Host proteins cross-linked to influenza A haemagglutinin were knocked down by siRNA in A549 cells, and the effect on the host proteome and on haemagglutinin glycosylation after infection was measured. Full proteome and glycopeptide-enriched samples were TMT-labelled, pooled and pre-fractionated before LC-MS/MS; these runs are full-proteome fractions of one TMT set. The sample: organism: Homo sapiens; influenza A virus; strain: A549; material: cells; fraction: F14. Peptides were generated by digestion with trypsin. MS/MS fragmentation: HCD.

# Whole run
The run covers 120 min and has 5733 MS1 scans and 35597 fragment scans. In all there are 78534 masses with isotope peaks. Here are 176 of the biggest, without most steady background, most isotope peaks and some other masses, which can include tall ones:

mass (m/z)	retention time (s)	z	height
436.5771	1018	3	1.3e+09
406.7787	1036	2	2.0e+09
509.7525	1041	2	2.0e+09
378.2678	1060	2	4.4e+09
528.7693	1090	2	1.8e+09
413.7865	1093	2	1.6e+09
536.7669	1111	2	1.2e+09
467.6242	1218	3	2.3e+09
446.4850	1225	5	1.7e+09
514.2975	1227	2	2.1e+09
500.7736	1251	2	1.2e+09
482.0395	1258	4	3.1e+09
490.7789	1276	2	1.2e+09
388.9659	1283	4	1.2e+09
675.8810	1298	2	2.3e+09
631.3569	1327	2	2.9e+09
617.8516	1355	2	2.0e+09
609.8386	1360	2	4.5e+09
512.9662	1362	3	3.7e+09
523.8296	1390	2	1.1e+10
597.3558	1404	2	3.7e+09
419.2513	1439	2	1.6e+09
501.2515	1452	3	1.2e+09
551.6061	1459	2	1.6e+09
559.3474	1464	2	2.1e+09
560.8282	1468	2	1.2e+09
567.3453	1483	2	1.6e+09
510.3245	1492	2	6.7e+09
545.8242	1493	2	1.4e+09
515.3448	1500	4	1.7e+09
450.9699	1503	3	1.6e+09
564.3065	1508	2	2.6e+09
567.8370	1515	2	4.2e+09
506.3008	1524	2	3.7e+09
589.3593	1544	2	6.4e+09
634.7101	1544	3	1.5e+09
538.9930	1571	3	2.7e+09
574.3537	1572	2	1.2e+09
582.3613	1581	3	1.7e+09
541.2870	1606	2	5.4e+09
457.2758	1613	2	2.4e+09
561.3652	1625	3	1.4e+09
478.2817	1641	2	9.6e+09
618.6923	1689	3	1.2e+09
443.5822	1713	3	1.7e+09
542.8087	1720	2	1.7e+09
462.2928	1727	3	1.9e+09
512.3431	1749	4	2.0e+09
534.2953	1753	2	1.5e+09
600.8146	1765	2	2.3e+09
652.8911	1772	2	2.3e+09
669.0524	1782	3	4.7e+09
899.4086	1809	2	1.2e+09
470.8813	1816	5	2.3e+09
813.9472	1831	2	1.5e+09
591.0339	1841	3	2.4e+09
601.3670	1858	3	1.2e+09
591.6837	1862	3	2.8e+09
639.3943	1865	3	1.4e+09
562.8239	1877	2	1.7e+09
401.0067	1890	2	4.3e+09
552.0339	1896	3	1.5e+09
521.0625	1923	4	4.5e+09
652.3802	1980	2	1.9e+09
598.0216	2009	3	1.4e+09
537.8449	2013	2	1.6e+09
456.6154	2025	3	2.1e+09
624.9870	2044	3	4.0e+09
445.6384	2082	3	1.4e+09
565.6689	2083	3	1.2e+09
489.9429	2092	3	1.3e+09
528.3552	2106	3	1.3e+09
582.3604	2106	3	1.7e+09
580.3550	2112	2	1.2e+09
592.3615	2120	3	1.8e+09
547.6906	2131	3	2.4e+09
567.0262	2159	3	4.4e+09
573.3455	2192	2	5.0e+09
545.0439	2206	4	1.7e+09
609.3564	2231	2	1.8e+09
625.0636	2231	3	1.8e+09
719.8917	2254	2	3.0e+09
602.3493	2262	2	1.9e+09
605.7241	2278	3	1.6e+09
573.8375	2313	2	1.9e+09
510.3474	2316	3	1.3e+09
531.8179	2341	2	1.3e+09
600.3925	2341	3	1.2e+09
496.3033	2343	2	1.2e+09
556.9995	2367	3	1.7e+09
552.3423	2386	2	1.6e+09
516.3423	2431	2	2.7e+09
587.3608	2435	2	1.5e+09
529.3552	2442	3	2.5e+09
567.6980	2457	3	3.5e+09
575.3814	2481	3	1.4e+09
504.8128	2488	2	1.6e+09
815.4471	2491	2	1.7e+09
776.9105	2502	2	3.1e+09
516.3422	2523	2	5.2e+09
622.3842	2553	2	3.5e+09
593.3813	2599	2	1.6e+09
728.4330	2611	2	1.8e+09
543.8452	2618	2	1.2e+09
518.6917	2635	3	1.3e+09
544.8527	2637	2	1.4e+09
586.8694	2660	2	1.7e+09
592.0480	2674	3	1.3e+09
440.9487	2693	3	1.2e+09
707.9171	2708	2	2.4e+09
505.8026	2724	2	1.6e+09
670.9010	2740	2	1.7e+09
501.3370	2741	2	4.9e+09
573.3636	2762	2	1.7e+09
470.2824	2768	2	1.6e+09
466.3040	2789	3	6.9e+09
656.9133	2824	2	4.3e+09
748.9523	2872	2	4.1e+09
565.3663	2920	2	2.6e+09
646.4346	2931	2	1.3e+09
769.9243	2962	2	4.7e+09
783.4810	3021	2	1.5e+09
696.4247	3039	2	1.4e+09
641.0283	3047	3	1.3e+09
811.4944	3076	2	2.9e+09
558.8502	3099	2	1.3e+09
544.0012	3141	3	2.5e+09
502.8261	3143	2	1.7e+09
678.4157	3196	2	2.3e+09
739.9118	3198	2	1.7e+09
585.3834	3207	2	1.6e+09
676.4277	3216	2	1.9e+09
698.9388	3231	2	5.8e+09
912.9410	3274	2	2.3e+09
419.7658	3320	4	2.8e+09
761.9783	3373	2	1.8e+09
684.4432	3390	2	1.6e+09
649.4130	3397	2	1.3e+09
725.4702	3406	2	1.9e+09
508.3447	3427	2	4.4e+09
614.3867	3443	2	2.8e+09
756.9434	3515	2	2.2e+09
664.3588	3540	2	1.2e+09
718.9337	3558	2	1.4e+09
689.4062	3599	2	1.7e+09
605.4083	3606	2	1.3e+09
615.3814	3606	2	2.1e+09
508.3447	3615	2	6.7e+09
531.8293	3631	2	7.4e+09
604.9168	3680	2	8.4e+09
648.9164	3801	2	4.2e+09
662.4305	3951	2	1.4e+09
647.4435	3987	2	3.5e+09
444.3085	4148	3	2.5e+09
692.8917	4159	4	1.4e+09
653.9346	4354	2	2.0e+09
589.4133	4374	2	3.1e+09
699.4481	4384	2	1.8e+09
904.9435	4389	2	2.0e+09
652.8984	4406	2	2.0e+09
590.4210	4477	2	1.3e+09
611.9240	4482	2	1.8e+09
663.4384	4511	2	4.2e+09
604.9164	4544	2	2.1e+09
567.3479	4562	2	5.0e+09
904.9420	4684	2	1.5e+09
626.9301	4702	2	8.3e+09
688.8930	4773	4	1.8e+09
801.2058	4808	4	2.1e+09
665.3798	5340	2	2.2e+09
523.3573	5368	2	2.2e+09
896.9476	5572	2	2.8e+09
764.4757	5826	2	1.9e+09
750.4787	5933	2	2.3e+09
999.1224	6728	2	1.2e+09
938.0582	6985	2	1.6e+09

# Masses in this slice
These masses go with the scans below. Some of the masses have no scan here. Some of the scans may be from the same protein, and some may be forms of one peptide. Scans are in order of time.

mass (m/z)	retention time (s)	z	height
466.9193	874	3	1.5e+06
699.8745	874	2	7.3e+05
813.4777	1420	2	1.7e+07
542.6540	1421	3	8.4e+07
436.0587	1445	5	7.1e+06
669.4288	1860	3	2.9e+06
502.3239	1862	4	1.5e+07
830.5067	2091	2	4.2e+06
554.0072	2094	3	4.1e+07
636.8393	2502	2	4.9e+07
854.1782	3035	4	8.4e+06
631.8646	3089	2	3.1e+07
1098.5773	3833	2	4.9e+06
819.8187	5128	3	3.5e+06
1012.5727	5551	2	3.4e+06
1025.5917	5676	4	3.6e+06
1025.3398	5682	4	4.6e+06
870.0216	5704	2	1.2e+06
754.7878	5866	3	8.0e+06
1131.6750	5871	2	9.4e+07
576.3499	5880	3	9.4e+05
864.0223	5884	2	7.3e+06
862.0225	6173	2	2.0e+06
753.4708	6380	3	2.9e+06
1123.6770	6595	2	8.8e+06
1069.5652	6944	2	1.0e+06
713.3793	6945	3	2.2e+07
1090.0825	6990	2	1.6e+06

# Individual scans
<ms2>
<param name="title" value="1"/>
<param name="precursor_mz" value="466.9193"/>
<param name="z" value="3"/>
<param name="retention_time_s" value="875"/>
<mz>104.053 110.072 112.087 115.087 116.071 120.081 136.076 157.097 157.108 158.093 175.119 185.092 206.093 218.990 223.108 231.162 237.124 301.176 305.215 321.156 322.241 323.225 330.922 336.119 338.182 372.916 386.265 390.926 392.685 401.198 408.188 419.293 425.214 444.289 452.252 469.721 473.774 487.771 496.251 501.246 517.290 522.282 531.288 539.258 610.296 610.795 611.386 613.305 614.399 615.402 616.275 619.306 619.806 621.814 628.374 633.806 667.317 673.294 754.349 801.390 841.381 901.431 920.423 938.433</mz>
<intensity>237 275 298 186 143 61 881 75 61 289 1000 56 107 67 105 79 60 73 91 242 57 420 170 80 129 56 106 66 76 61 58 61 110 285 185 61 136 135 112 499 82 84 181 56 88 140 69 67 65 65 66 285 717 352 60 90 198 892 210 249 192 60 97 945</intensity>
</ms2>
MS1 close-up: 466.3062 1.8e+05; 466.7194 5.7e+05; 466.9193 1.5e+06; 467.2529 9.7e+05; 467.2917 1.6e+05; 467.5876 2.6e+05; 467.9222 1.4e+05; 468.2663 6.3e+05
Annotation:
175.12,y1 +R
338.18,y2 +Y
425.21,y3 +S
496.25,y4 +A
610.30,y5 +N
667.32,y6 +G
754.35,y7 +S
841.38,y8 +S
938.43,y9 +P
469.72,y9^2+
231.16,b1^2+ +(+304.21)-R
452.25,b6^2+
487.77,b7^2+ +A
531.29,b8^2+ +S
157.11,y1-H2O
158.09,y1-NH3
321.16,y2-NH3
408.19,y3-NH3
920.42,y9-H2O
628.37,b3-NH3
522.28,b8-H2O^2+
157.10,internal PS-CO
185.09,internal PS
112.09,immonium R-NH3
136.08,immonium Y
305.22,whole tag
ID: (+304.21)-RPSSGNASYR
Match confidence: near certain
Not ruled out: none in contention
Source protein: Isoform 6 of Dystonin (DST, Q03001-11)

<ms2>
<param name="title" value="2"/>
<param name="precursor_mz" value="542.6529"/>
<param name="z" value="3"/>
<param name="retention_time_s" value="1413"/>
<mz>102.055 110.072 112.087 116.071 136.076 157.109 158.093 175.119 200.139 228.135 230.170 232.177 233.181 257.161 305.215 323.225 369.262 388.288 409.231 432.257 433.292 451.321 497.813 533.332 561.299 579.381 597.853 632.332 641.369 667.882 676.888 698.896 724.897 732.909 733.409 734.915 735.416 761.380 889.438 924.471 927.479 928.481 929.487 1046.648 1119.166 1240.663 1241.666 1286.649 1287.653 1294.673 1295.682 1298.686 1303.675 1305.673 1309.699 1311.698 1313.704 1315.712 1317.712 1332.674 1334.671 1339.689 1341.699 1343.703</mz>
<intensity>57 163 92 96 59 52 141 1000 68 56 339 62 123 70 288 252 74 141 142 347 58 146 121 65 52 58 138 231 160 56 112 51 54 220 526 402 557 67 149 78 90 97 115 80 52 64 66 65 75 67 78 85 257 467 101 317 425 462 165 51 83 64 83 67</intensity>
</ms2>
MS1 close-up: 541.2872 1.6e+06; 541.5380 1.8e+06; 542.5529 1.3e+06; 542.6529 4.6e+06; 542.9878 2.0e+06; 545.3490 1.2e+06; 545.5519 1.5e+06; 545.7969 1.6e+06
Annotation:
175.12,y1 +R
432.26,y4 +SAV
561.30,y5 +E
632.33,y6 +A
761.38,y7 +E
889.44,y8 +Q
369.26,b1^2+ +(+304.21)-K(+304.21)
433.29,b2^2+ +Q
497.81,b3^2+ +E
533.33,b4^2+ +A
597.85,b5^2+ +E
641.37,b6^2+ +S
676.89,b7^2+ +A
157.11,y1-H2O
158.09,y1-NH3
257.16,y2-NH3
667.88,b7-H2O^2+
102.06,immonium E
112.09,immonium R-NH3
305.22,whole tag
ID: (+304.21)-K(+304.21)QEAESAVR
Match confidence: near certain
Not ruled out: none in contention
Source protein: DnaJ homolog subfamily C member 11 (DNAJC11, Q9NVH1)

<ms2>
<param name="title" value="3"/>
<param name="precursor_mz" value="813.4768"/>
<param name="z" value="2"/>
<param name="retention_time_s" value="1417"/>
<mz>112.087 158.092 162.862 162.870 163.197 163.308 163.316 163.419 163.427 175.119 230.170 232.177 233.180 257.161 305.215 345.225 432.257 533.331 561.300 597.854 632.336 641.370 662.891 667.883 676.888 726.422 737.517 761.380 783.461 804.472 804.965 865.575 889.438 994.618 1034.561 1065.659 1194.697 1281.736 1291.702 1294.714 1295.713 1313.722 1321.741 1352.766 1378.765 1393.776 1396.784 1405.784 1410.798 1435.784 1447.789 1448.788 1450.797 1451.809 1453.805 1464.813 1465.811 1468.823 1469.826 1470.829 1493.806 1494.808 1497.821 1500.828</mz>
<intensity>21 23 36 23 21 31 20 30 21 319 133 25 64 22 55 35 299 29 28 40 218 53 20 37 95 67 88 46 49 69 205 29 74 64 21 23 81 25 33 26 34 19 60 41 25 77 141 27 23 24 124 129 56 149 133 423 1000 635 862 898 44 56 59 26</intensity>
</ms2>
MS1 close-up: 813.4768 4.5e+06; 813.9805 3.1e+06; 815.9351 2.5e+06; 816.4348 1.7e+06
Same neutral mass as scan 2, at another charge and at about the same time. Shared peaks include scan 2's b6^2+, b7^2+, y1, y4, y5, y6, y7 and y8.
Annotation:
175.12,y1 +R
345.23,y3 +AV
432.26,y4 +S
561.30,y5 +E
632.34,y6 +A
761.38,y7 +E
889.44,y8 +Q
737.52,b1 +(+304.21)-K(+304.21)
865.58,b2 +Q
994.62,b3 +E
1065.66,b4 +A
533.33,b4^2+
1194.70,b5 +E
597.85,b5^2+
1281.74,b6 +S
641.37,b6^2+
1352.77,b7 +A
676.89,b7^2+
726.42,b8^2+ +V
158.09,y1-NH3
257.16,y2-NH3
667.88,b7-H2O^2+
804.47,parent-H2O^2+
804.97,parent-NH3^2+
112.09,immonium R-NH3
305.22,whole tag
ID: (+304.21)-K(+304.21)QEAESAVR
Match confidence: near certain
Not ruled out: none in contention
Source protein: DnaJ homolog subfamily C member 11 (DNAJC11, Q9NVH1)

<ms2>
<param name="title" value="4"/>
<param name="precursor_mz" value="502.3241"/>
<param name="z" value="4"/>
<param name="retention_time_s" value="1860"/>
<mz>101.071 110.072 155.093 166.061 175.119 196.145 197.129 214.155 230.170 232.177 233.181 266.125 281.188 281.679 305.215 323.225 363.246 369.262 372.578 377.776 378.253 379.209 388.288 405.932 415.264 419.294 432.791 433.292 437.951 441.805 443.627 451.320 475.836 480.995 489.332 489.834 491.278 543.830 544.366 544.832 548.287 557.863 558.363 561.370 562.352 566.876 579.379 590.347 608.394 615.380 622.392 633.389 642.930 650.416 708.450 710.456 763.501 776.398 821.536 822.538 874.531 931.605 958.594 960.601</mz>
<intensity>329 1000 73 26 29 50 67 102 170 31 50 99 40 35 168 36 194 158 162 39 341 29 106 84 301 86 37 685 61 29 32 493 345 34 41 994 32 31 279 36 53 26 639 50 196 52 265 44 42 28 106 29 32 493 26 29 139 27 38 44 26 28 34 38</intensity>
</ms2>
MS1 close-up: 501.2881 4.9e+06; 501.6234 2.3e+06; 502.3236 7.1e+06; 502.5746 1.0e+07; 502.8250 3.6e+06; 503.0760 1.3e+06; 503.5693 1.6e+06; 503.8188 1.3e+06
Annotation:
451.32,y1 +K(+304.21)
579.38,y2 +Q
650.42,y3 +A
763.50,y4 +I
369.26,b1^2+ +(+304.21)-K(+304.21)
433.29,b2^2+ +Q
489.83,b3^2+ +I
558.36,b4^2+ +H
372.58,b4^3+
622.39,b5^2+ +Q
415.26,b5^3+
561.37,y2-H2O
562.35,y2-NH3
281.68,y2-NH3^2+
633.39,y3-NH3
874.53,y5-NH3
266.13,internal HQ
379.21,internal QIH
101.07,immonium Q
110.07,immonium H
305.22,whole tag
ID: (+304.21)-K(+304.21)QIHQIAQK(+304.21)
Match confidence: near certain
Not ruled out: none in contention
Source protein: NF-kappa-B-repressing factor (NKRF, O15226)

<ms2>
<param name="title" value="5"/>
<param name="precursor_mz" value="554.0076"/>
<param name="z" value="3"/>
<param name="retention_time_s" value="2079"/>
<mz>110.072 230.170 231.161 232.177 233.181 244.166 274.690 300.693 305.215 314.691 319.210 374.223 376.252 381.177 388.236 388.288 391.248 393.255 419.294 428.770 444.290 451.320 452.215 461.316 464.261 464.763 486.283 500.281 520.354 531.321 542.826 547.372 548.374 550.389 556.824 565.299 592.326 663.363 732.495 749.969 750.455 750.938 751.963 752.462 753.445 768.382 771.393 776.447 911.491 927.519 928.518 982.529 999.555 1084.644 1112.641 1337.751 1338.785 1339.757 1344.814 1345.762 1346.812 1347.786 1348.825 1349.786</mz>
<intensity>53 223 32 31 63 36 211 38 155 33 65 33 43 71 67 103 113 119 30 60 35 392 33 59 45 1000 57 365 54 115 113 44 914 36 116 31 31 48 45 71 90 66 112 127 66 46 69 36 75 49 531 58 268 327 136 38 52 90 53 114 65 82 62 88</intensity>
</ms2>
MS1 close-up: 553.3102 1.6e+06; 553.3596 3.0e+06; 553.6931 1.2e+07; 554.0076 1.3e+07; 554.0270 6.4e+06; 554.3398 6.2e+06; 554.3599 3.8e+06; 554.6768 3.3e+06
Annotation:
451.32,y1 +K(+304.21)
548.37,y2 +P
274.69,y2^2+
732.50,y4 +AI
461.32,b1 +(+304.21)-R
231.16,b1^2+
928.52,b6
464.76,b6^2+
999.56,b7 +A
500.28,b7^2+
1112.64,b8 +I
556.82,b8^2+
531.32,b2-NH3
314.69,b3-NH3^2+
911.49,b6-NH3
982.53,b7-NH3
520.35,a2
1084.64,a8
381.18,internal PPAD
452.22,internal PPADA
565.30,internal PPADAI
305.22,whole tag
ID: (+304.21)-RSPPADAIPK(+304.21)
Match confidence: near certain
Not ruled out: none in contention
Source protein: Regulator of chromosome condensation (RCC1, P18754)

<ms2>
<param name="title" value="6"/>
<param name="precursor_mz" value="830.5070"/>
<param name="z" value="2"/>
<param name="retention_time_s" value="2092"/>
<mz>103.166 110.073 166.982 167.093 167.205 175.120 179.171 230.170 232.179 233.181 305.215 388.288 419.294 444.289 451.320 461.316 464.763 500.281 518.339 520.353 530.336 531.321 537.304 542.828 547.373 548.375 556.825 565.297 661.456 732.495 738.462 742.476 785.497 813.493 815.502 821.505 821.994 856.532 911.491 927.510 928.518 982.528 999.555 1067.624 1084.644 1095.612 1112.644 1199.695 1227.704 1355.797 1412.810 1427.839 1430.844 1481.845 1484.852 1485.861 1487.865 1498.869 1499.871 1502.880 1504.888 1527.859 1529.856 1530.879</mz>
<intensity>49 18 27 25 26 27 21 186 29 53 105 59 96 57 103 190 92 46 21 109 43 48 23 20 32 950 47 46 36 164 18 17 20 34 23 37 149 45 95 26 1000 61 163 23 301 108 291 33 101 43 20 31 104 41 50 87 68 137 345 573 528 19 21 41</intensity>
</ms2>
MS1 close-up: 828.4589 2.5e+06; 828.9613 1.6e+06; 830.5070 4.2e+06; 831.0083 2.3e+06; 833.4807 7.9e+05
Same neutral mass as scan 5, in a different charge state and at about the same time. Recurring here: scan 5's b6^2+, b7, b7^2+, b8, b8^2+, y1, y2 and y4.
Annotation:
451.32,y1 +K(+304.21)
548.38,y2 +P
661.46,y3 +I
732.50,y4 +A
1199.70,y9
461.32,b1 +(+304.21)-R
813.49,b5
928.52,b6 +D
464.76,b6^2+
999.56,b7 +A
500.28,b7^2+
1112.64,b8 +I
556.83,b8^2+
530.34,b2-H2O
531.32,b2-NH3
911.49,b6-NH3
982.53,b7-NH3
1095.61,b8-NH3
520.35,a2
785.50,a5
1084.64,a8
821.51,parent-H2O^2+
821.99,parent-NH3^2+
565.30,internal PPADAI
305.22,whole tag
ID: (+304.21)-RSPPADAIPK(+304.21)
Match confidence: near certain
Not ruled out: none in contention
Source protein: Regulator of chromosome condensation (RCC1, P18754)

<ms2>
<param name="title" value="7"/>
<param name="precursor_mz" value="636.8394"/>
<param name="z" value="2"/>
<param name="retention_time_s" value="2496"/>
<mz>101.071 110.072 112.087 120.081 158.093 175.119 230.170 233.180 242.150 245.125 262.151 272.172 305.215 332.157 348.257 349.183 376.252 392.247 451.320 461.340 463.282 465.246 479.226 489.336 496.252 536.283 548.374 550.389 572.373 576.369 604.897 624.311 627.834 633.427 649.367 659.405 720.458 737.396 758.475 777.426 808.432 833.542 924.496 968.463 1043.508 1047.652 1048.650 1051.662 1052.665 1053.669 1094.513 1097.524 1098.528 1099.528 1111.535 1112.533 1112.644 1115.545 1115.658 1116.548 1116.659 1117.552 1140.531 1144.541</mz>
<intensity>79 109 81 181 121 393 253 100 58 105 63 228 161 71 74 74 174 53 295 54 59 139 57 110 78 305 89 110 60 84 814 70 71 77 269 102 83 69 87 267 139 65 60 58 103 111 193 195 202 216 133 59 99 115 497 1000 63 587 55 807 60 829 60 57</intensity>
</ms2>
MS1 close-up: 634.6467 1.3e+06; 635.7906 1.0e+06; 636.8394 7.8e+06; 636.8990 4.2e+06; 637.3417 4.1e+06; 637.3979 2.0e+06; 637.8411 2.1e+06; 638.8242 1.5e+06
Annotation:
175.12,y1 +R
262.15,y2 +S
349.18,y3 +S
496.25,y4 +F
624.31,y5 +Q
737.40,y6 +L
808.43,y7 +A
465.25,b1 +(+304.21)-C(+57.02)
536.28,b2 +A
649.37,b3 +L
777.43,b4 +Q
924.50,b5 +F
158.09,y1-NH3
245.13,y2-NH3
332.16,y3-NH3
479.23,y4-NH3
627.83,parent-H2O^2+
101.07,immonium Q
112.09,immonium R-NH3
120.08,immonium F
305.22,whole tag
ID: (+304.21)-C(+57.02)ALQFSSR
Match confidence: near certain
Not ruled out: none in contention
Source protein: DnaJ homolog subfamily C member 11 (DNAJC11, Q9NVH1)

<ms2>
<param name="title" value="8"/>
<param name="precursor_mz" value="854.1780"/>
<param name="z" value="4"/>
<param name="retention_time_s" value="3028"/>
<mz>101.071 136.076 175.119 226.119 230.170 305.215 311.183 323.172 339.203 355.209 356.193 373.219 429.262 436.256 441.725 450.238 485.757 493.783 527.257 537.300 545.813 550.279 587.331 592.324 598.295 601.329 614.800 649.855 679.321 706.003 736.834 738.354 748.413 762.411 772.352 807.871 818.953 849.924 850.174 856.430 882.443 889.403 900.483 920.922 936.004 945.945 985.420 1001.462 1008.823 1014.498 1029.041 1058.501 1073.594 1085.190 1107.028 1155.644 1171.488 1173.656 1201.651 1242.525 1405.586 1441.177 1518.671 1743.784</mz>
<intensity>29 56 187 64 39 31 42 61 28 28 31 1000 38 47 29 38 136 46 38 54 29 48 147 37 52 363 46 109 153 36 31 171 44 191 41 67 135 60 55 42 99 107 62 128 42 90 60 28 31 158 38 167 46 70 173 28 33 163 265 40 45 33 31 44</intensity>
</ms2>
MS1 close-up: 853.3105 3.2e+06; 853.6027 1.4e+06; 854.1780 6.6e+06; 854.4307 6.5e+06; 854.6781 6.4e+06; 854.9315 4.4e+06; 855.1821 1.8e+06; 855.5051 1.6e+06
Annotation:
175.12,y1 +R
373.22,y3 +PT
450.24,y8^2+
485.76,y9^2+ +A
550.28,y10^2+ +E
614.80,y11^2+ +E
679.32,y12^2+ +E
736.83,y13^2+ +D
772.35,y14^2+ +A
807.87,y15^2+ +A
889.40,y16^2+ +Y
945.95,y17^2+ +L
1058.50,y19^2+ +PQ
706.00,y19^3+
1107.03,y20^2+ +P
738.35,y20^3+
429.26,b5^2+
493.78,b6^2+ +E
1073.59,b7 +S
537.30,b7^2+
1201.65,b8 +Q
601.33,b8^2+
649.86,b9^2+ +P
762.41,b11^2+ +PQ
818.95,b12^2+ +L
900.48,b13^2+ +Y
936.00,b14^2+ +A
1029.04,b16^2+ +AD
1014.50,b25^3+
355.21,y3-H2O
356.19,y3-NH3
882.44,y8-NH3
441.73,y8-NH3^2+
1001.46,y18-NH3^2+
592.32,b8-H2O^2+
1173.66,a8
849.92,parent-NH3^4+
226.12,internal QP
311.18,internal RGP
323.17,internal QPP
339.20,internal PQL
436.26,internal PPQL
527.26,internal PGTRD
101.07,immonium Q
136.08,immonium Y
305.22,whole tag
850.17,parent-NH3^4+ isotope
ID: (+304.21)-IRGPEESQPPQLYAADEEEAPGTRDPTR
Match confidence: near certain
Not ruled out: none in contention
Source protein: Exosome complex component MTR3 (EXOSC6, Q5RKV6)

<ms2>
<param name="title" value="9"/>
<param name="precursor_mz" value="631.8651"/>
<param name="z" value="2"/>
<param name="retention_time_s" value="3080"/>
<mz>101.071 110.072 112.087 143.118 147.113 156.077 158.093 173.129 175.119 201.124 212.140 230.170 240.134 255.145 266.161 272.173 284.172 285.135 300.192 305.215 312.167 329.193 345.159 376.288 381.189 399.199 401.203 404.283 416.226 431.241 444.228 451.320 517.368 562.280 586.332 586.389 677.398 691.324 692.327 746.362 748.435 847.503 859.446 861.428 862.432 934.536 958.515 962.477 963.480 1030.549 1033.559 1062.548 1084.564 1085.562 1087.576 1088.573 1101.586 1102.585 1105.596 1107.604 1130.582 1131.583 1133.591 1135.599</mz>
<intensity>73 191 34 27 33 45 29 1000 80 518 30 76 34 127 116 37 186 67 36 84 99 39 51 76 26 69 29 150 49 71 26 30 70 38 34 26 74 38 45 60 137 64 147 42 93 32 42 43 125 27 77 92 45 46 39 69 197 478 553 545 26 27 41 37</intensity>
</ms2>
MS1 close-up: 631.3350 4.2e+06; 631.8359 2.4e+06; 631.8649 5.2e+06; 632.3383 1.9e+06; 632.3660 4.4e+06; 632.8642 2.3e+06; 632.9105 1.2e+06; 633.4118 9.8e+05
Annotation:
175.12,y1 +R
272.17,y2 +P
329.19,y3 +G
416.23,y4 +S
586.33,y6 +AV
746.36,y7 +C(+57.02)
859.45,y8 +L
404.28,b1 +(+304.21)-V
517.37,b2 +L
677.40,b3 +C(+57.02)
748.44,b4 +A
847.50,b5 +V
934.54,b6 +S
158.09,y1-NH3
255.15,y2-NH3
312.17,y3-NH3
399.20,y4-NH3
376.29,a1
112.09,immonium R-NH3
305.22,whole tag
ID: (+304.21)-VLC(+57.02)AVSGPR
Match confidence: near certain
Not ruled out: none in contention
Source protein: Exosome complex component MTR3 (EXOSC6, Q5RKV6)

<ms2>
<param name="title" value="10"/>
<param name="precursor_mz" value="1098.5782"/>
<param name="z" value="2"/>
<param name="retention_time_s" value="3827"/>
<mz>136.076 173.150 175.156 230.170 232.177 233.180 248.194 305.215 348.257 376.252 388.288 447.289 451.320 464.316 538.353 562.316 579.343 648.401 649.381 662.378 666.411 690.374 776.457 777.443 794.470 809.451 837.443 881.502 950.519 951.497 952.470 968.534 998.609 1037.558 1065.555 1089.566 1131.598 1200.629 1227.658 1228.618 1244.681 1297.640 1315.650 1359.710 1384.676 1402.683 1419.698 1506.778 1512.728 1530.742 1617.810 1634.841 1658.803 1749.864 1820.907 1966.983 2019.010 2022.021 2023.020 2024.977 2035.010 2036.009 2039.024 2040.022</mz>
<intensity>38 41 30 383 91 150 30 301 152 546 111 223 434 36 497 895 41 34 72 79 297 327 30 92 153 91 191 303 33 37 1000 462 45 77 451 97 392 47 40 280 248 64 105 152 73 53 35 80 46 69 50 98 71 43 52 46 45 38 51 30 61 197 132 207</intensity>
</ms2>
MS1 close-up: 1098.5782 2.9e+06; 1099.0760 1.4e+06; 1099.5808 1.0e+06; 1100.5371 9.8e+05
Annotation:
451.32,y1 +K(+304.21)
538.35,y2 +S
666.41,y3 +Q
794.47,y4 +Q
881.50,y5 +S
968.53,y6 +S
1131.60,y7 +Y
1244.68,y8 +I
1359.71,y9 +D
1506.78,y10 +F
1634.84,y11 +Q
1749.86,y12 +D
1820.91,y13 +A
376.25,b1 +(+304.21)-A
447.29,b2 +A
562.32,b3 +D
690.37,b4 +Q
837.44,b5 +F
952.47,b6 +D
1065.56,b7 +I
1228.62,b8 +Y
1315.65,b9 +S
1402.68,b10 +S
1530.74,b11 +Q
1658.80,b12 +Q
648.40,y3-H2O
649.38,y3-NH3
776.46,y4-H2O
777.44,y4-NH3
950.52,y6-H2O
1227.66,y8-NH3
1617.81,y11-NH3
1297.64,b9-H2O
1384.68,b10-H2O
1512.73,b11-H2O
348.26,a1
662.38,a4
809.45,a5
1037.56,a7
1200.63,a8
1089.57,parent-H2O^2+
136.08,immonium Y
305.22,whole tag
ID: (+304.21)-AADQFDIYSSQQSK(+304.21)
Match confidence: near certain
Not ruled out: none in contention
Source protein: UPF0461 protein C5orf24 (C5orf24, Q7Z6I8)

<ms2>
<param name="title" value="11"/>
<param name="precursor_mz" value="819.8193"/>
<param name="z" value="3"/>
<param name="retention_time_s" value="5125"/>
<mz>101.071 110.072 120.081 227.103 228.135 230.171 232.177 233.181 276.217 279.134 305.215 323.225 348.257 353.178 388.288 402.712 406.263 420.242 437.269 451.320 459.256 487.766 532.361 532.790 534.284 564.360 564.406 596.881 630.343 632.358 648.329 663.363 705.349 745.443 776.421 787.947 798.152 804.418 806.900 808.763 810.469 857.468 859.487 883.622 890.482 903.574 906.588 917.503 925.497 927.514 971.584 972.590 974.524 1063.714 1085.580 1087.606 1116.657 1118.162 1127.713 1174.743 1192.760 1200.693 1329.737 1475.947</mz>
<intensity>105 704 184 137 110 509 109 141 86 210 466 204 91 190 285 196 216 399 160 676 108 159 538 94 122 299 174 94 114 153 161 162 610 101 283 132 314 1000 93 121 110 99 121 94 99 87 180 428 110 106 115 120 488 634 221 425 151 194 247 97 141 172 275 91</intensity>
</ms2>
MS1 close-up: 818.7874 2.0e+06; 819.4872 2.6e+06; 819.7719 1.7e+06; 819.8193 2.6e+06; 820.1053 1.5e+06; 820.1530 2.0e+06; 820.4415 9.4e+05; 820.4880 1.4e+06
Annotation:
451.32,y1 +K(+304.21)
883.62,y2 +K(+304.21)
1127.71,y4 +PM(+15.99)
564.36,y4^2+
420.24,b1 +(+304.21)-D
534.28,b2 +N
648.33,b3 +N
705.35,b4 +G
804.42,b5 +V
917.50,b6 +I
974.52,b7 +G
1087.61,b8 +L
1200.69,b9 +L
1329.74,b10 +E
1063.71,y4-CH4SO
532.36,y4-CH4SO^2+
1192.76,y5-CH4SO
1475.95,y8-CH4SO
776.42,a5
798.15,parent-CH4SO^3+
305.22,whole tag
ID: (+304.21)-DNNGVIGLLEPM(+15.99)K(+304.21)K(+304.21) selected as M+1
Match confidence: near certain
Not ruled out: none in contention
Source protein: Regulator of chromosome condensation (RCC1, P18754)

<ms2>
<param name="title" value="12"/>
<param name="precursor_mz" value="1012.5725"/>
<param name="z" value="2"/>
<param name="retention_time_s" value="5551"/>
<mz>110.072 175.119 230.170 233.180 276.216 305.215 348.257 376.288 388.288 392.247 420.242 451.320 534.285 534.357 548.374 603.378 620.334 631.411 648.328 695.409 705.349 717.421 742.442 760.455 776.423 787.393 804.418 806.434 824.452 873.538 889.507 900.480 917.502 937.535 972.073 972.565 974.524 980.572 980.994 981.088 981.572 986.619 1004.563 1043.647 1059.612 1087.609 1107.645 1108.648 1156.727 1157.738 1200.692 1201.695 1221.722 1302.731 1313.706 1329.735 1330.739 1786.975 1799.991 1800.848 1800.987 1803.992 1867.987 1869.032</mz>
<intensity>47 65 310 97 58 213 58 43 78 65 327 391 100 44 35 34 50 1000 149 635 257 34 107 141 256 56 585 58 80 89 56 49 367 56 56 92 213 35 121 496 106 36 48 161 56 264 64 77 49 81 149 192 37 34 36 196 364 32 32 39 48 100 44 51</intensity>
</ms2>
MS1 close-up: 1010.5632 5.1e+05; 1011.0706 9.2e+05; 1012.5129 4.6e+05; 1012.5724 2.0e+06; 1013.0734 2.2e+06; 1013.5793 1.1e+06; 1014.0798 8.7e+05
Annotation:
451.32,y1 +K(+304.21)
695.41,y3 +PM(+15.99)
824.45,y4 +E
937.54,y5 +L
1107.65,y7 +GL
420.24,b1 +(+304.21)-D
534.29,b2 +N
648.33,b3 +N
705.35,b4 +G
804.42,b5 +V
917.50,b6 +I
974.52,b7 +G
1087.61,b8 +L
1200.69,b9 +L
1329.74,b10 +E
534.36,y2-CH4SO
631.41,y3-CH4SO
760.46,y4-CH4SO
806.43,y4-H2O
873.54,y5-CH4SO
986.62,y6-CH4SO
1043.65,y7-CH4SO
1156.73,y8-CH4SO
787.39,b5-NH3
900.48,b6-NH3
392.25,a1
620.33,a3
776.42,a5
889.51,a6
1059.61,a8
980.57,parent-CH4SO^2+
305.22,whole tag
1108.65,y7 isotope
1201.70,b9 isotope
ID: (+304.21)-DNNGVIGLLEPM(+15.99)K(+304.21)
Match confidence: near certain
Not ruled out: none in contention
Source protein: Regulator of chromosome condensation (RCC1, P18754)

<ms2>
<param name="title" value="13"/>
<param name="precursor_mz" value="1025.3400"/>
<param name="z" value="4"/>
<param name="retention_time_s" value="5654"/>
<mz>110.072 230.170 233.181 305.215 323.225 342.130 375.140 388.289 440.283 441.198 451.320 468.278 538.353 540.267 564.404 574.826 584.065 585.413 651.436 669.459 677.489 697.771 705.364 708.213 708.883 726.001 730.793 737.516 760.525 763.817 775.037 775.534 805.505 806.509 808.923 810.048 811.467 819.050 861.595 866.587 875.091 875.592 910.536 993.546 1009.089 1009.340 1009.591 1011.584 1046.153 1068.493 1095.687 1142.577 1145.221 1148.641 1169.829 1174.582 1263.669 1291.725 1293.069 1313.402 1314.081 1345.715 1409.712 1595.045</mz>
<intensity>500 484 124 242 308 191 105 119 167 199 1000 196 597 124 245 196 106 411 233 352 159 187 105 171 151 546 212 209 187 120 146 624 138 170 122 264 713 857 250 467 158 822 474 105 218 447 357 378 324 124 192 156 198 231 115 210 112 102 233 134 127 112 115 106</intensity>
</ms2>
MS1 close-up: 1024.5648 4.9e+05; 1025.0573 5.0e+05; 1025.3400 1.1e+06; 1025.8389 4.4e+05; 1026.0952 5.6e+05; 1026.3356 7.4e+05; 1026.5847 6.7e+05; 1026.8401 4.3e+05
Annotation:
451.32,y1 +K(+304.21)
538.35,y2 +S
651.44,y3 +L
811.47,y4 +C(+57.02)
910.54,y5 +V
1011.58,y6 +T
1148.64,y7 +H
574.83,y7^2+
1409.71,y10 +GGM(+15.99)
705.36,y10^2+
1174.58,y19^2+
737.52,b1 +(+304.21)-K(+304.21)
1169.83,b2 +K(+304.21)
585.41,b2^2+
669.46,b4^2+ +PA
726.00,b5^2+ +L
775.53,b6^2+ +V
819.05,b7^2+ +S
875.59,b8^2+ +I
584.07,b8^3+
1046.15,b11^2+ +PED
697.77,b11^3+
1095.69,b12^2+ +V
730.79,b12^3+
1145.22,b13^2+ +V
763.82,b13^3+
806.51,b14^3+ +Q
1345.72,y10-CH4SO
1142.58,y19-CH4SO^2+
810.05,b7-H2O^2+
866.59,b8-H2O^2+
1009.09,parent-CH4SO^4+
342.13,internal PED
441.20,internal PEDV
468.28,internal PALVS
540.27,internal PEDVV
110.07,immonium H
305.22,whole tag
1009.34,parent-CH4SO^4+ isotope
1009.59,parent-CH4SO^4+ 2nd isotope
ID: (+304.21)-K(+304.21)K(+304.21)PALVSIPEDVVQAEAGGM(+15.99)HTVC(+57.02)LSK(+304.21) selected as M+1
Match confidence: near certain
Not ruled out: none in contention
Source protein: Regulator of chromosome condensation (RCC1, P18754)

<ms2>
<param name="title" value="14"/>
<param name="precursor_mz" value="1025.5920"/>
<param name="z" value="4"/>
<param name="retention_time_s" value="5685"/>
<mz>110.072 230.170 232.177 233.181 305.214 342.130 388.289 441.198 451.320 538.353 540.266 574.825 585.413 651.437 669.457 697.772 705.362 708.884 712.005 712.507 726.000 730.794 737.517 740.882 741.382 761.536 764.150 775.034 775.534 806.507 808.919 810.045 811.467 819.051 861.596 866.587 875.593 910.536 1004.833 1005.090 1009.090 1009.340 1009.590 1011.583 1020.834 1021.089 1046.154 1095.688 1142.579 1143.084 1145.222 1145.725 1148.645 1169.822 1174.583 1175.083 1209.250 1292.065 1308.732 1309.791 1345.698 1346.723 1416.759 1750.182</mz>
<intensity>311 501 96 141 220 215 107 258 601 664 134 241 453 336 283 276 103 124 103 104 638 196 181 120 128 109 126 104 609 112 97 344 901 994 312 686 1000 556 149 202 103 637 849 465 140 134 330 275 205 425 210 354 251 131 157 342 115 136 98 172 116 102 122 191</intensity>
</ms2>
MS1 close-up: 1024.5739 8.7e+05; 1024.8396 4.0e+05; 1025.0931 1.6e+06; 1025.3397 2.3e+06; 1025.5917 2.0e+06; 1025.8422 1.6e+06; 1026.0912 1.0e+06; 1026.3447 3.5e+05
Annotation:
451.32,y1 +K(+304.21)
538.35,y2 +S
651.44,y3 +L
811.47,y4 +C(+57.02)
910.54,y5 +V
1011.58,y6 +T
1148.65,y7 +H
574.83,y7^2+
705.36,y10^2+ +GGM(+15.99)
740.88,y11^2+ +A
1174.58,y19^2+
737.52,b1 +(+304.21)-K(+304.21)
1169.82,b2 +K(+304.21)
585.41,b2^2+
669.46,b4^2+ +PA
726.00,b5^2+ +L
775.53,b6^2+ +V
819.05,b7^2+ +S
1750.18,b8 +I
875.59,b8^2+
1046.15,b11^2+ +PED
697.77,b11^3+
1095.69,b12^2+ +V
730.79,b12^3+
1145.22,b13^2+ +V
1209.25,b14^2+ +Q
806.51,b14^3+
1416.76,y11-CH4SO
708.88,y11-CH4SO^2+
1142.58,y19-CH4SO^2+
810.05,b7-H2O^2+
866.59,b8-H2O^2+
1009.09,parent-CH4SO^4+
1020.83,parent-NH3^4+
342.13,internal PED
441.20,internal PEDV
540.27,internal PEDVV
110.07,immonium H
305.21,whole tag
741.38,y11^2+ isotope
1009.34,parent-CH4SO^4+ isotope
1009.59,parent-CH4SO^4+ 2nd isotope
1021.09,parent-NH3^4+ isotope
1143.08,y19-CH4SO^2+ isotope
1145.73,b13^2+ isotope
1175.08,y19^2+ isotope
ID: (+304.21)-K(+304.21)K(+304.21)PALVSIPEDVVQAEAGGM(+15.99)HTVC(+57.02)LSK(+304.21) selected as M+2
Match confidence: near certain
Not ruled out: none in contention
Source protein: Regulator of chromosome condensation (RCC1, P18754)

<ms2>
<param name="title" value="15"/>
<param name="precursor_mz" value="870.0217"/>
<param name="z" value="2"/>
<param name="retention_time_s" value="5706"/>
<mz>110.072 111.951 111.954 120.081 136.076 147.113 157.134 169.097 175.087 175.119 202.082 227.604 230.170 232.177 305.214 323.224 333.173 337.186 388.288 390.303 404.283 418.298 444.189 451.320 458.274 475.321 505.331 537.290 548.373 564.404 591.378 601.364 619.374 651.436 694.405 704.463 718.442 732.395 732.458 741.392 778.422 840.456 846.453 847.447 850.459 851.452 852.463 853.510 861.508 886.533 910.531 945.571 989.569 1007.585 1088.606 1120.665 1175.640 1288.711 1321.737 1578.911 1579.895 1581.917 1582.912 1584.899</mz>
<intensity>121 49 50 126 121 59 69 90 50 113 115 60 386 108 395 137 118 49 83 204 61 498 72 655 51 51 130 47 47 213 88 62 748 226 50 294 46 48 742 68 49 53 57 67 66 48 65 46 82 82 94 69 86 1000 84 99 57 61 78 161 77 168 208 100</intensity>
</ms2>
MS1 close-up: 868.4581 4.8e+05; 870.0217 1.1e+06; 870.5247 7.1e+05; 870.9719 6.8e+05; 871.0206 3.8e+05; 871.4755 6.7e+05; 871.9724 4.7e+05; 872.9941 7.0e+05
Annotation:
451.32,y1 +K(+304.21)
564.40,y2 +L
651.44,y3 +S
853.51,y4 +W(+15.99)
910.53,y5 +G
1007.59,y6 +P
1120.67,y7 +L
1321.74,y9 +SN
418.30,b1 +(+304.21)-L
505.33,b2 +S
619.37,b3 +N
732.46,b4 +L
886.53,b6 +PG
1088.61,b7 +W(+15.99)
1175.64,b8 +S
1288.71,b9 +L
989.57,y6-H2O
601.36,b3-H2O
390.30,a1
591.38,a3
704.46,a4
861.51,parent-NH3^2+
202.08,internal SN
444.19,internal PGW(+15.99)S
305.21,whole tag
ID: (+304.21)-LSNLPGW(+15.99)SLK(+304.21)
Match confidence: very likely
Not ruled out: none in contention
Source protein: Integrator complex subunit 9 (INTS9, Q9NV88)

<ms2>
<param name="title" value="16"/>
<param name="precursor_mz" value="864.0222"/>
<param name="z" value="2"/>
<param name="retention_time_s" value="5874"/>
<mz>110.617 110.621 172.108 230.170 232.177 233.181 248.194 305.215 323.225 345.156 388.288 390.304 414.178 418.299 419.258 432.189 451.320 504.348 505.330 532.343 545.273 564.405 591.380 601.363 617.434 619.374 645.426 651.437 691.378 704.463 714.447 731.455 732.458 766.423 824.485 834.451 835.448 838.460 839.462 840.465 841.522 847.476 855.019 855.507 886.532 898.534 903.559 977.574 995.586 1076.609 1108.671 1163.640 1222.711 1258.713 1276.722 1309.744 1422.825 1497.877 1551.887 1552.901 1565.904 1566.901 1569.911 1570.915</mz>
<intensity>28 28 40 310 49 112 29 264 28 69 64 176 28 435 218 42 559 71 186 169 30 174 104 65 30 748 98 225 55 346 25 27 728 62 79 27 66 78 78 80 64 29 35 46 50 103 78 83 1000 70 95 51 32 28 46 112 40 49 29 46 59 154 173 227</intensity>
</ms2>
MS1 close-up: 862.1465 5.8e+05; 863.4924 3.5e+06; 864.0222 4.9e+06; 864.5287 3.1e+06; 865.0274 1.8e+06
Against scan 15, the neutral mass is about 12.00 Da lighter. Shared peaks include that scan's b1, b2, b3, b4, b6, y1, y2 and y3. Moved by the same mass: that scan's b7 to 1076.61, b8 to 1163.64, b9 to 1276.72, y5 to 898.53, y6 to 995.59.
Annotation:
451.32,y1 +K(+304.21)
564.41,y2 +L
651.44,y3 +S
898.53,y5 +GW(+3.99)
995.59,y6 +P
1108.67,y7 +L
1222.71,y8 +N
1309.74,y9 +S
418.30,b1 +(+304.21)-L
505.33,b2 +S
619.37,b3 +N
732.46,b4 +L
886.53,b6 +PG
1076.61,b7 +W(+3.99)
1163.64,b8 +S
1276.72,b9 +L
824.49,y4-NH3
977.57,y6-H2O
601.36,b3-H2O
714.45,b4-H2O
1258.71,b9-H2O
390.30,a1
591.38,a3
704.46,a4
855.02,parent-H2O^2+
855.51,parent-NH3^2+
345.16,internal PGW(+3.99)
432.19,internal PGW(+3.99)S
545.27,internal PGW(+3.99)SL
305.22,whole tag
ID: (+304.21)-LSNLPGW(+3.99)SLK(+304.21)
Match confidence: very likely
Not ruled out: none in contention
Source protein: Integrator complex subunit 9 (INTS9, Q9NV88)

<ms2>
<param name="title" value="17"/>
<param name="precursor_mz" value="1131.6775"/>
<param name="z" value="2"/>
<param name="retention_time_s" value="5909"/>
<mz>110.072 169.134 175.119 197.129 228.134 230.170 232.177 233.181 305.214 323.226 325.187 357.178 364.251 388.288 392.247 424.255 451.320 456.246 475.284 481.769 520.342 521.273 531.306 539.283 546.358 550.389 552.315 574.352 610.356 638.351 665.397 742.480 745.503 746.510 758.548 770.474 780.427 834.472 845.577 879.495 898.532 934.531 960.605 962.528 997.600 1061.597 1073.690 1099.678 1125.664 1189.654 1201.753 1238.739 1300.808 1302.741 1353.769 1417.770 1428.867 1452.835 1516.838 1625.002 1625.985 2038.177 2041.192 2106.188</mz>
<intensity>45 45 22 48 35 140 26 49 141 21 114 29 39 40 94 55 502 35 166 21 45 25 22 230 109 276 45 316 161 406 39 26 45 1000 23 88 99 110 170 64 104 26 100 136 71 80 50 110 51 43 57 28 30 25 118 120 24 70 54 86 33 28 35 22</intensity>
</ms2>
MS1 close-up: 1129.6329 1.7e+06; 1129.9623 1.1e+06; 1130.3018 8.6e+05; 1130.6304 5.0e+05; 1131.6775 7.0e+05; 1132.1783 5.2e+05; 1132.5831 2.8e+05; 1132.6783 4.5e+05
Annotation:
451.32,y1 +K(+304.21)
550.39,y2 +V
746.51,y4 +PV
845.58,y5 +V
960.61,y6 +D
1073.69,y7 +L
1201.75,y8 +Q
1300.81,y9 +V
1428.87,y10 +Q
1625.00,y12 +PV
392.25,b1 +(+304.21)-S
539.28,b2 +M(+15.99)
638.35,b3 +V
834.47,b5 +PV
962.53,b6 +Q
1061.60,b7 +V
1189.65,b8 +Q
1302.74,b9 +L
1417.77,b10 +D
1516.84,b11 +V
475.28,b2-CH4SO
521.27,b2-H2O
574.35,b3-CH4SO
770.47,b5-CH4SO
898.53,b6-CH4SO
997.60,b7-CH4SO
1125.66,b8-CH4SO
1238.74,b9-CH4SO
1353.77,b10-CH4SO
1452.84,b11-CH4SO
364.25,a1
610.36,a3
934.53,a6
1099.68,parent-CH4SO^2+
169.13,internal VP-CO
197.13,internal VP
228.13,internal VQ
325.19,internal PVQ
357.18,internal QLD
424.26,internal VPVQ
456.25,internal VQLD
552.32,internal PVQVQ
665.40,internal PVQVQL
305.21,whole tag
ID: (+304.21)-SM(+15.99)VPVQVQLDVPVVK(+304.21)
Match confidence: near certain
Not ruled out: none in contention
Source protein: Regulator of chromosome condensation (RCC1, P18754)

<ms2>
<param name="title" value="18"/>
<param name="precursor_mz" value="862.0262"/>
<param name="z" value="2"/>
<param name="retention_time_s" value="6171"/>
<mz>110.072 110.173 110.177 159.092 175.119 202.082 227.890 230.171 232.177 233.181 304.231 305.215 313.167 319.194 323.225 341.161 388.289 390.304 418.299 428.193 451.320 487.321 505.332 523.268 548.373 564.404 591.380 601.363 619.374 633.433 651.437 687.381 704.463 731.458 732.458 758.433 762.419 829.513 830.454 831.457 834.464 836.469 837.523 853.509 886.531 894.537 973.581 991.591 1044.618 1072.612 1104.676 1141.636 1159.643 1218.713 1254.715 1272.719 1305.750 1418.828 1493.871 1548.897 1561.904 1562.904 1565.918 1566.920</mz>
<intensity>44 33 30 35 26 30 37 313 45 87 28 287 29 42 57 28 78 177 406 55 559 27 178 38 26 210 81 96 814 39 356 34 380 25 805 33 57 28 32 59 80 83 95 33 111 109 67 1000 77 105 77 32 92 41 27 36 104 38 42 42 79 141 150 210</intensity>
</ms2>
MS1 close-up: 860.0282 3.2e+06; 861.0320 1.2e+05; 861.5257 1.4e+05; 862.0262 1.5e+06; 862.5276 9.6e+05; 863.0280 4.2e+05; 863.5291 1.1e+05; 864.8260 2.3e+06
Compared with scan 16, this peptide measures about 3.99 Da lighter. The peaks in common include scan 16's b1, b2, b3, b4, b6, y1, y2 and y3. Moved by the same mass: scan 16's b7 to 1072.61, b8 to 1159.64, b9 to 1272.72, y5 to 894.54, y6 to 991.59.
Annotation:
451.32,y1 +K(+304.21)
564.40,y2 +L
651.44,y3 +S
837.52,y4 +W
894.54,y5 +G
991.59,y6 +P
1104.68,y7 +L
1218.71,y8 +N
1305.75,y9 +S
418.30,b1 +(+304.21)-L
505.33,b2 +S
619.37,b3 +N
732.46,b4 +L
829.51,b5 +P
886.53,b6 +G
1072.61,b7 +W
1159.64,b8 +S
1272.72,b9 +L
973.58,y6-H2O
487.32,b2-H2O
601.36,b3-H2O
1141.64,b8-H2O
1254.72,b9-H2O
390.30,a1
591.38,a3
704.46,a4
1044.62,a7
853.51,parent-NH3^2+
202.08,internal SN
341.16,internal PGW
428.19,internal PGWS
159.09,immonium W
305.22,whole tag
ID: (+304.21)-LSNLPGWSLK(+304.21)
Match confidence: near certain
Not ruled out: none in contention
Source protein: Integrator complex subunit 9 (INTS9, Q9NV88)

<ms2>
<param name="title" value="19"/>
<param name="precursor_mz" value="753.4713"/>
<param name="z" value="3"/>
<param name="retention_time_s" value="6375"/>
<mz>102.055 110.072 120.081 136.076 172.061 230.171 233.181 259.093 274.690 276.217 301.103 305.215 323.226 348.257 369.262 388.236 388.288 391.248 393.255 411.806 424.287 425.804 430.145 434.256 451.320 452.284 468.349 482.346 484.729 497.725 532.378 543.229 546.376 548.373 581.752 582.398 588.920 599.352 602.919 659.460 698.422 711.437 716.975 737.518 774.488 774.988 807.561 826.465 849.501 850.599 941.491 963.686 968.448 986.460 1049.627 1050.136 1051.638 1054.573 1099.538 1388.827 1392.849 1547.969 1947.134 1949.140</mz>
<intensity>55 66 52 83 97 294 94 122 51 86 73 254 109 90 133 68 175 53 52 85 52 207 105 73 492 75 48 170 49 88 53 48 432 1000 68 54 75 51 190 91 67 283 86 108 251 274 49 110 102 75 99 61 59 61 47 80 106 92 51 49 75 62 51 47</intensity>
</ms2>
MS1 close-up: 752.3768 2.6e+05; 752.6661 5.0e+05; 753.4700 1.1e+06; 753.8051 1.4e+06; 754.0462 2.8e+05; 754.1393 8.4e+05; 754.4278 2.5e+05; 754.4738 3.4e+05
Annotation:
451.32,y1 +K(+304.21)
548.37,y2 +P
274.69,y2^2+
711.44,y3 +Y
826.47,y4 +D
941.49,y5 +D
1054.57,y6 +L
737.52,b1 +(+304.21)-K(+304.21)
369.26,b1^2+
850.60,b2 +I
425.80,b2^2+
963.69,b3 +I
482.35,b3^2+
546.38,b4^2+ +Q
602.92,b5^2+ +L
659.46,b6^2+ +L
716.98,b7^2+ +D
1547.97,b8 +D
774.49,b8^2+
136.08,immonium Y
305.22,whole tag
774.99,b8^2+ isotope
ID: (+304.21)-K(+304.21)IIQLLDDYPK(+304.21)
Match confidence: near certain
Not ruled out: none in contention
Source protein: Putative ribosomal protein uL10-like (RPLP0P6, Q8NHW5) (or a close relative)

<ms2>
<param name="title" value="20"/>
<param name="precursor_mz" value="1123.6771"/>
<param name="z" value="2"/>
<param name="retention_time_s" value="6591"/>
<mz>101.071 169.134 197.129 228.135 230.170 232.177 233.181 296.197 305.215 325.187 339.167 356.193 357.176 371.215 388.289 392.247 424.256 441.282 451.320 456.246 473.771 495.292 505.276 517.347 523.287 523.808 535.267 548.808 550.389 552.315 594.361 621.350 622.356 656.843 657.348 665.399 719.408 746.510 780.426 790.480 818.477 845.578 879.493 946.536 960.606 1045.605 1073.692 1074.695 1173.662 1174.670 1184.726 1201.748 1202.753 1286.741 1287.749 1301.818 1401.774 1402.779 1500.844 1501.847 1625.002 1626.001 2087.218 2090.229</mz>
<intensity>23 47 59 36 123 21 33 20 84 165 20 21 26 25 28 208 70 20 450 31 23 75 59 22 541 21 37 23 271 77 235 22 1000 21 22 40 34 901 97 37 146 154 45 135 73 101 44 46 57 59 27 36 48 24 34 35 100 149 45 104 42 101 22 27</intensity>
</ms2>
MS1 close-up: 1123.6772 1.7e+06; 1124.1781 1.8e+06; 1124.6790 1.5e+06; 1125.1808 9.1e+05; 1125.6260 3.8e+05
Against scan 17, this peptide measures about 16.00 Da lighter. The peaks in common include that scan's y1, y2, y4, y5, y6, y7, y8 and y12. Moved by the same mass: that scan's b2 to 523.29, b3 to 622.36, b5 to 818.48, b6 to 946.54, b7 to 1045.61.
Annotation:
451.32,y1 +K(+304.21)
550.39,y2 +V
746.51,y4 +PV
845.58,y5 +V
960.61,y6 +D
1073.69,y7 +L
1201.75,y8 +Q
1625.00,y12
392.25,b1 +(+304.21)-S
523.29,b2 +M
622.36,b3 +V
719.41,b4 +P
818.48,b5 +V
946.54,b6 +Q
1045.61,b7 +V
1173.66,b8 +Q
1286.74,b9 +L
1401.77,b10 +D
1500.84,b11 +V
1184.73,y8-NH3
505.28,b2-H2O
495.29,a2
594.36,a3
790.48,a5
169.13,internal VP-CO
197.13,internal VP
228.14,internal VQ
296.20,internal VPV
325.19,internal PVQ
356.19,internal QVQ
357.18,internal QLD
424.26,internal VPVQ
456.25,internal VQLD
552.32,internal PVQVQ
665.40,internal PVQVQL
101.07,immonium Q
305.22,whole tag
1074.70,y7 isotope
1174.67,b8 isotope
1202.75,y8 isotope
1287.75,b9 isotope
1402.78,b10 isotope
ID: (+304.21)-SMVPVQVQLDVPVVK(+304.21)
Match confidence: near certain
Not ruled out: none in contention
Source protein: Regulator of chromosome condensation (RCC1, P18754)

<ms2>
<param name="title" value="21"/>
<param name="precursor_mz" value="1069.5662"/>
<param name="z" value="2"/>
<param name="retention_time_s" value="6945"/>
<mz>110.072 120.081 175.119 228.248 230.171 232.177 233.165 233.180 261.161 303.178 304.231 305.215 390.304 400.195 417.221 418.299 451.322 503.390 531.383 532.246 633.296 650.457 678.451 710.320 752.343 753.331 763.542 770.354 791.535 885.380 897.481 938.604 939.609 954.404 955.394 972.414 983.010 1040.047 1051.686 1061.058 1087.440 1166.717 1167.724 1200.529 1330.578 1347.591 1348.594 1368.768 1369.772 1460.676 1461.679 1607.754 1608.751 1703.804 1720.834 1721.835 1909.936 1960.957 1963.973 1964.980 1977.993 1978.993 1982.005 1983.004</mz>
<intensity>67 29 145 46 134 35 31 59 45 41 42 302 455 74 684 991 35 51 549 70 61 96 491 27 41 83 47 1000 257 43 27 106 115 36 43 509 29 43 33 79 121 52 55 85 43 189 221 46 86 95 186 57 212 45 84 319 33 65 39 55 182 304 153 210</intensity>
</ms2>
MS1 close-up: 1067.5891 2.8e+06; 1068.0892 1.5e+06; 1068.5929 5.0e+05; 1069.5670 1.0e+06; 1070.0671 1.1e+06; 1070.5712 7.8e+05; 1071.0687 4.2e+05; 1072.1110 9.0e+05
Annotation:
175.12,y1 +R
303.18,y2 +Q
417.22,y3 +N
532.25,y4 +D
633.30,y5 +T
770.35,y6 +H
885.38,y7 +D
972.41,y8 +S
1087.44,y9 +D
1200.53,y10 +I
1347.59,y11 +F
1460.68,y12 +I
1607.75,y13 +F
1720.83,y14 +L
418.30,b1 +(+304.21)-I
531.38,b2 +L
678.45,b3 +F
791.54,b4 +I
938.60,b5 +F
1051.69,b6 +I
1166.72,b7 +D
1368.77,b9 +SD
400.20,y3-NH3
752.34,y6-H2O
753.33,y6-NH3
954.40,y8-H2O
955.39,y8-NH3
1330.58,y11-NH3
1703.80,y14-NH3
390.30,a1
503.39,a2
650.46,a3
763.54,a4
1061.06,parent-NH3^2+
233.17,internal LF-CO
261.16,internal LF
110.07,immonium H
120.08,immonium F
305.22,whole tag
939.61,b5 isotope
1167.72,b7 isotope
1348.59,y11 isotope
ID: (+304.21)-ILFIFIDSDHTDNQR
Match confidence: near certain
Not ruled out: none in contention
Source protein: Protein disulfide-isomerase (P4HB, P07237)

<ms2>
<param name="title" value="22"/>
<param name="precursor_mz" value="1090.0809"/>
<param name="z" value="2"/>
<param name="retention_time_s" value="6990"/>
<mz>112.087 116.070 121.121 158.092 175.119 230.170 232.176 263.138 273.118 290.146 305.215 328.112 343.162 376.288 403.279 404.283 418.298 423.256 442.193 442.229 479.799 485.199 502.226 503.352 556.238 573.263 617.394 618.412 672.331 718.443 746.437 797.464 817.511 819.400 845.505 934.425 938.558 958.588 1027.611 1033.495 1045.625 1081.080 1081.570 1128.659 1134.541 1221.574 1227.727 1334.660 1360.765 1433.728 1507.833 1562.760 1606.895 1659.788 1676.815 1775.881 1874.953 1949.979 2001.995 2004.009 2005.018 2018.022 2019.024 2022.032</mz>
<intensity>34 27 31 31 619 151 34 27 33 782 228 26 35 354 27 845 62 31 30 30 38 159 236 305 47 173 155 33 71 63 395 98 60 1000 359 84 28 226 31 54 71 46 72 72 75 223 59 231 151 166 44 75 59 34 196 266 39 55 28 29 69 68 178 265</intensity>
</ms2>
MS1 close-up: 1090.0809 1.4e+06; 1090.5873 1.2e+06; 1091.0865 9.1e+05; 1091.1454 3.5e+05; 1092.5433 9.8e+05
Annotation:
175.12,y1 +R
290.15,y2 +D
502.23,y4 +PD
573.26,y5 +A
672.33,y6 +V
819.40,y7 +F
934.43,y8 +D
1033.50,y9 +V
1134.54,y10 +T
1221.57,y11 +S
1334.66,y12 +L
1433.73,y13 +V
1562.76,y14 +E
1676.82,y15 +N
1775.88,y16 +V
404.28,b1 +(+304.21)-V
503.35,b2 +V
617.39,b3 +N
746.44,b4 +E
845.51,b5 +V
958.59,b6 +L
1045.63,b7 +S
1360.77,b10 +TVD
1507.83,b11 +F
1606.90,b12 +V
158.09,y1-NH3
273.12,y2-NH3
485.20,y4-NH3
556.24,y5-NH3
1659.79,y15-NH3
1027.61,b7-H2O
1128.66,b8-H2O
1227.73,b9-H2O
376.29,a1
718.44,a4
817.51,a5
1081.08,parent-H2O^2+
1081.57,parent-NH3^2+
328.11,internal PDD
343.16,internal VNE
442.23,internal VNEV
112.09,immonium R-NH3
305.22,whole tag
ID: (+304.21)-VVNEVLSTVDFVAPDDR
Match confidence: near certain
Not ruled out: none in contention
Source protein: tRNA-dihydrouridine(20) synthase [NAD(P)+]-like (DUS2, Q9NX74)

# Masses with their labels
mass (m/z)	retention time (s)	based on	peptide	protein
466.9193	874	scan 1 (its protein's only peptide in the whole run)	(+304.21)-RPSSGNASYR	DST (rests on one peptide)
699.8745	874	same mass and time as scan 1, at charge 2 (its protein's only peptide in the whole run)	(+304.21)-RPSSGNASYR	DST (rests on one peptide)
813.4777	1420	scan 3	(+304.21)-K(+304.21)QEAESAVR	DNAJC11
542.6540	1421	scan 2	(+304.21)-K(+304.21)QEAESAVR	DNAJC11
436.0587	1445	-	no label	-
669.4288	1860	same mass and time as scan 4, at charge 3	(+304.21)-K(+304.21)QIHQIAQK(+304.21)	NKRF
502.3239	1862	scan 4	(+304.21)-K(+304.21)QIHQIAQK(+304.21)	NKRF
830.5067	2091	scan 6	(+304.21)-RSPPADAIPK(+304.21)	RCC1
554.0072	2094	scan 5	(+304.21)-RSPPADAIPK(+304.21)	RCC1
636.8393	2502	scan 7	(+304.21)-C(+57.02)ALQFSSR	DNAJC11
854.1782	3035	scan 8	(+304.21)-IRGPEESQPPQLYAADEEEAPGTRDPTR	EXOSC6
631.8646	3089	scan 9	(+304.21)-VLC(+57.02)AVSGPR	EXOSC6
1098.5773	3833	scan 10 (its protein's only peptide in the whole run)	(+304.21)-AADQFDIYSSQQSK(+304.21)	C5orf24 (rests on one peptide)
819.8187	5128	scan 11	(+304.21)-DNNGVIGLLEPM(+15.99)K(+304.21)K(+304.21) selected as M+1	RCC1
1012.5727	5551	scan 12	(+304.21)-DNNGVIGLLEPM(+15.99)K(+304.21)	RCC1
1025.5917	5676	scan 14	(+304.21)-K(+304.21)K(+304.21)PALVSIPEDVVQAEAGGM(+15.99)HTVC(+57.02)LSK(+304.21) selected as M+2	RCC1
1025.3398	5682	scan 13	(+304.21)-K(+304.21)K(+304.21)PALVSIPEDVVQAEAGGM(+15.99)HTVC(+57.02)LSK(+304.21) selected as M+1	RCC1
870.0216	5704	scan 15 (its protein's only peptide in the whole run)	(+304.21)-LSNLPGW(+15.99)SLK(+304.21)	INTS9 (rests on one peptide)
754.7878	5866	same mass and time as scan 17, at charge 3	(+304.21)-SM(+15.99)VPVQVQLDVPVVK(+304.21)	RCC1
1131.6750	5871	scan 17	(+304.21)-SM(+15.99)VPVQVQLDVPVVK(+304.21)	RCC1
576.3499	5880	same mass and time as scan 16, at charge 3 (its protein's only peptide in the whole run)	(+304.21)-LSNLPGW(+3.99)SLK(+304.21)	INTS9 (rests on one peptide)
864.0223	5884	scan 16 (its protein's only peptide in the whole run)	(+304.21)-LSNLPGW(+3.99)SLK(+304.21)	INTS9 (rests on one peptide)
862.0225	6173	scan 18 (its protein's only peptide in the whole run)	(+304.21)-LSNLPGWSLK(+304.21)	INTS9 (rests on one peptide)
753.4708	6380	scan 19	(+304.21)-K(+304.21)IIQLLDDYPK(+304.21)	RPLP0P6 (or a close relative)
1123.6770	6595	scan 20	(+304.21)-SMVPVQVQLDVPVVK(+304.21)	RCC1
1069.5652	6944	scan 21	(+304.21)-ILFIFIDSDHTDNQR	P4HB
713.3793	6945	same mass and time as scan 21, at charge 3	(+304.21)-ILFIFIDSDHTDNQR	P4HB
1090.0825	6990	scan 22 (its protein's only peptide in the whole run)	(+304.21)-VVNEVLSTVDFVAPDDR	DUS2 (rests on one peptide)

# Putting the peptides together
- Scans 2, 3 and 7: 2 peptides of DnaJ homolog subfamily C member 11 (DNAJC11, Q9NVH1). These scans cover residues 241-248 and 435-443 of its 559 residues.
- Scans 5, 6, 11, 12, 13, 14, 17 and 20: 5 peptides of Regulator of chromosome condensation (RCC1, P18754). These scans cover residues 10-19, 58-84 and 148-176 of its 421 residues.
- Scans 8 and 9: 2 peptides of Exosome complex component MTR3 (EXOSC6, Q5RKV6). These scans cover residues 8-35 and 62-70 of its 272 residues.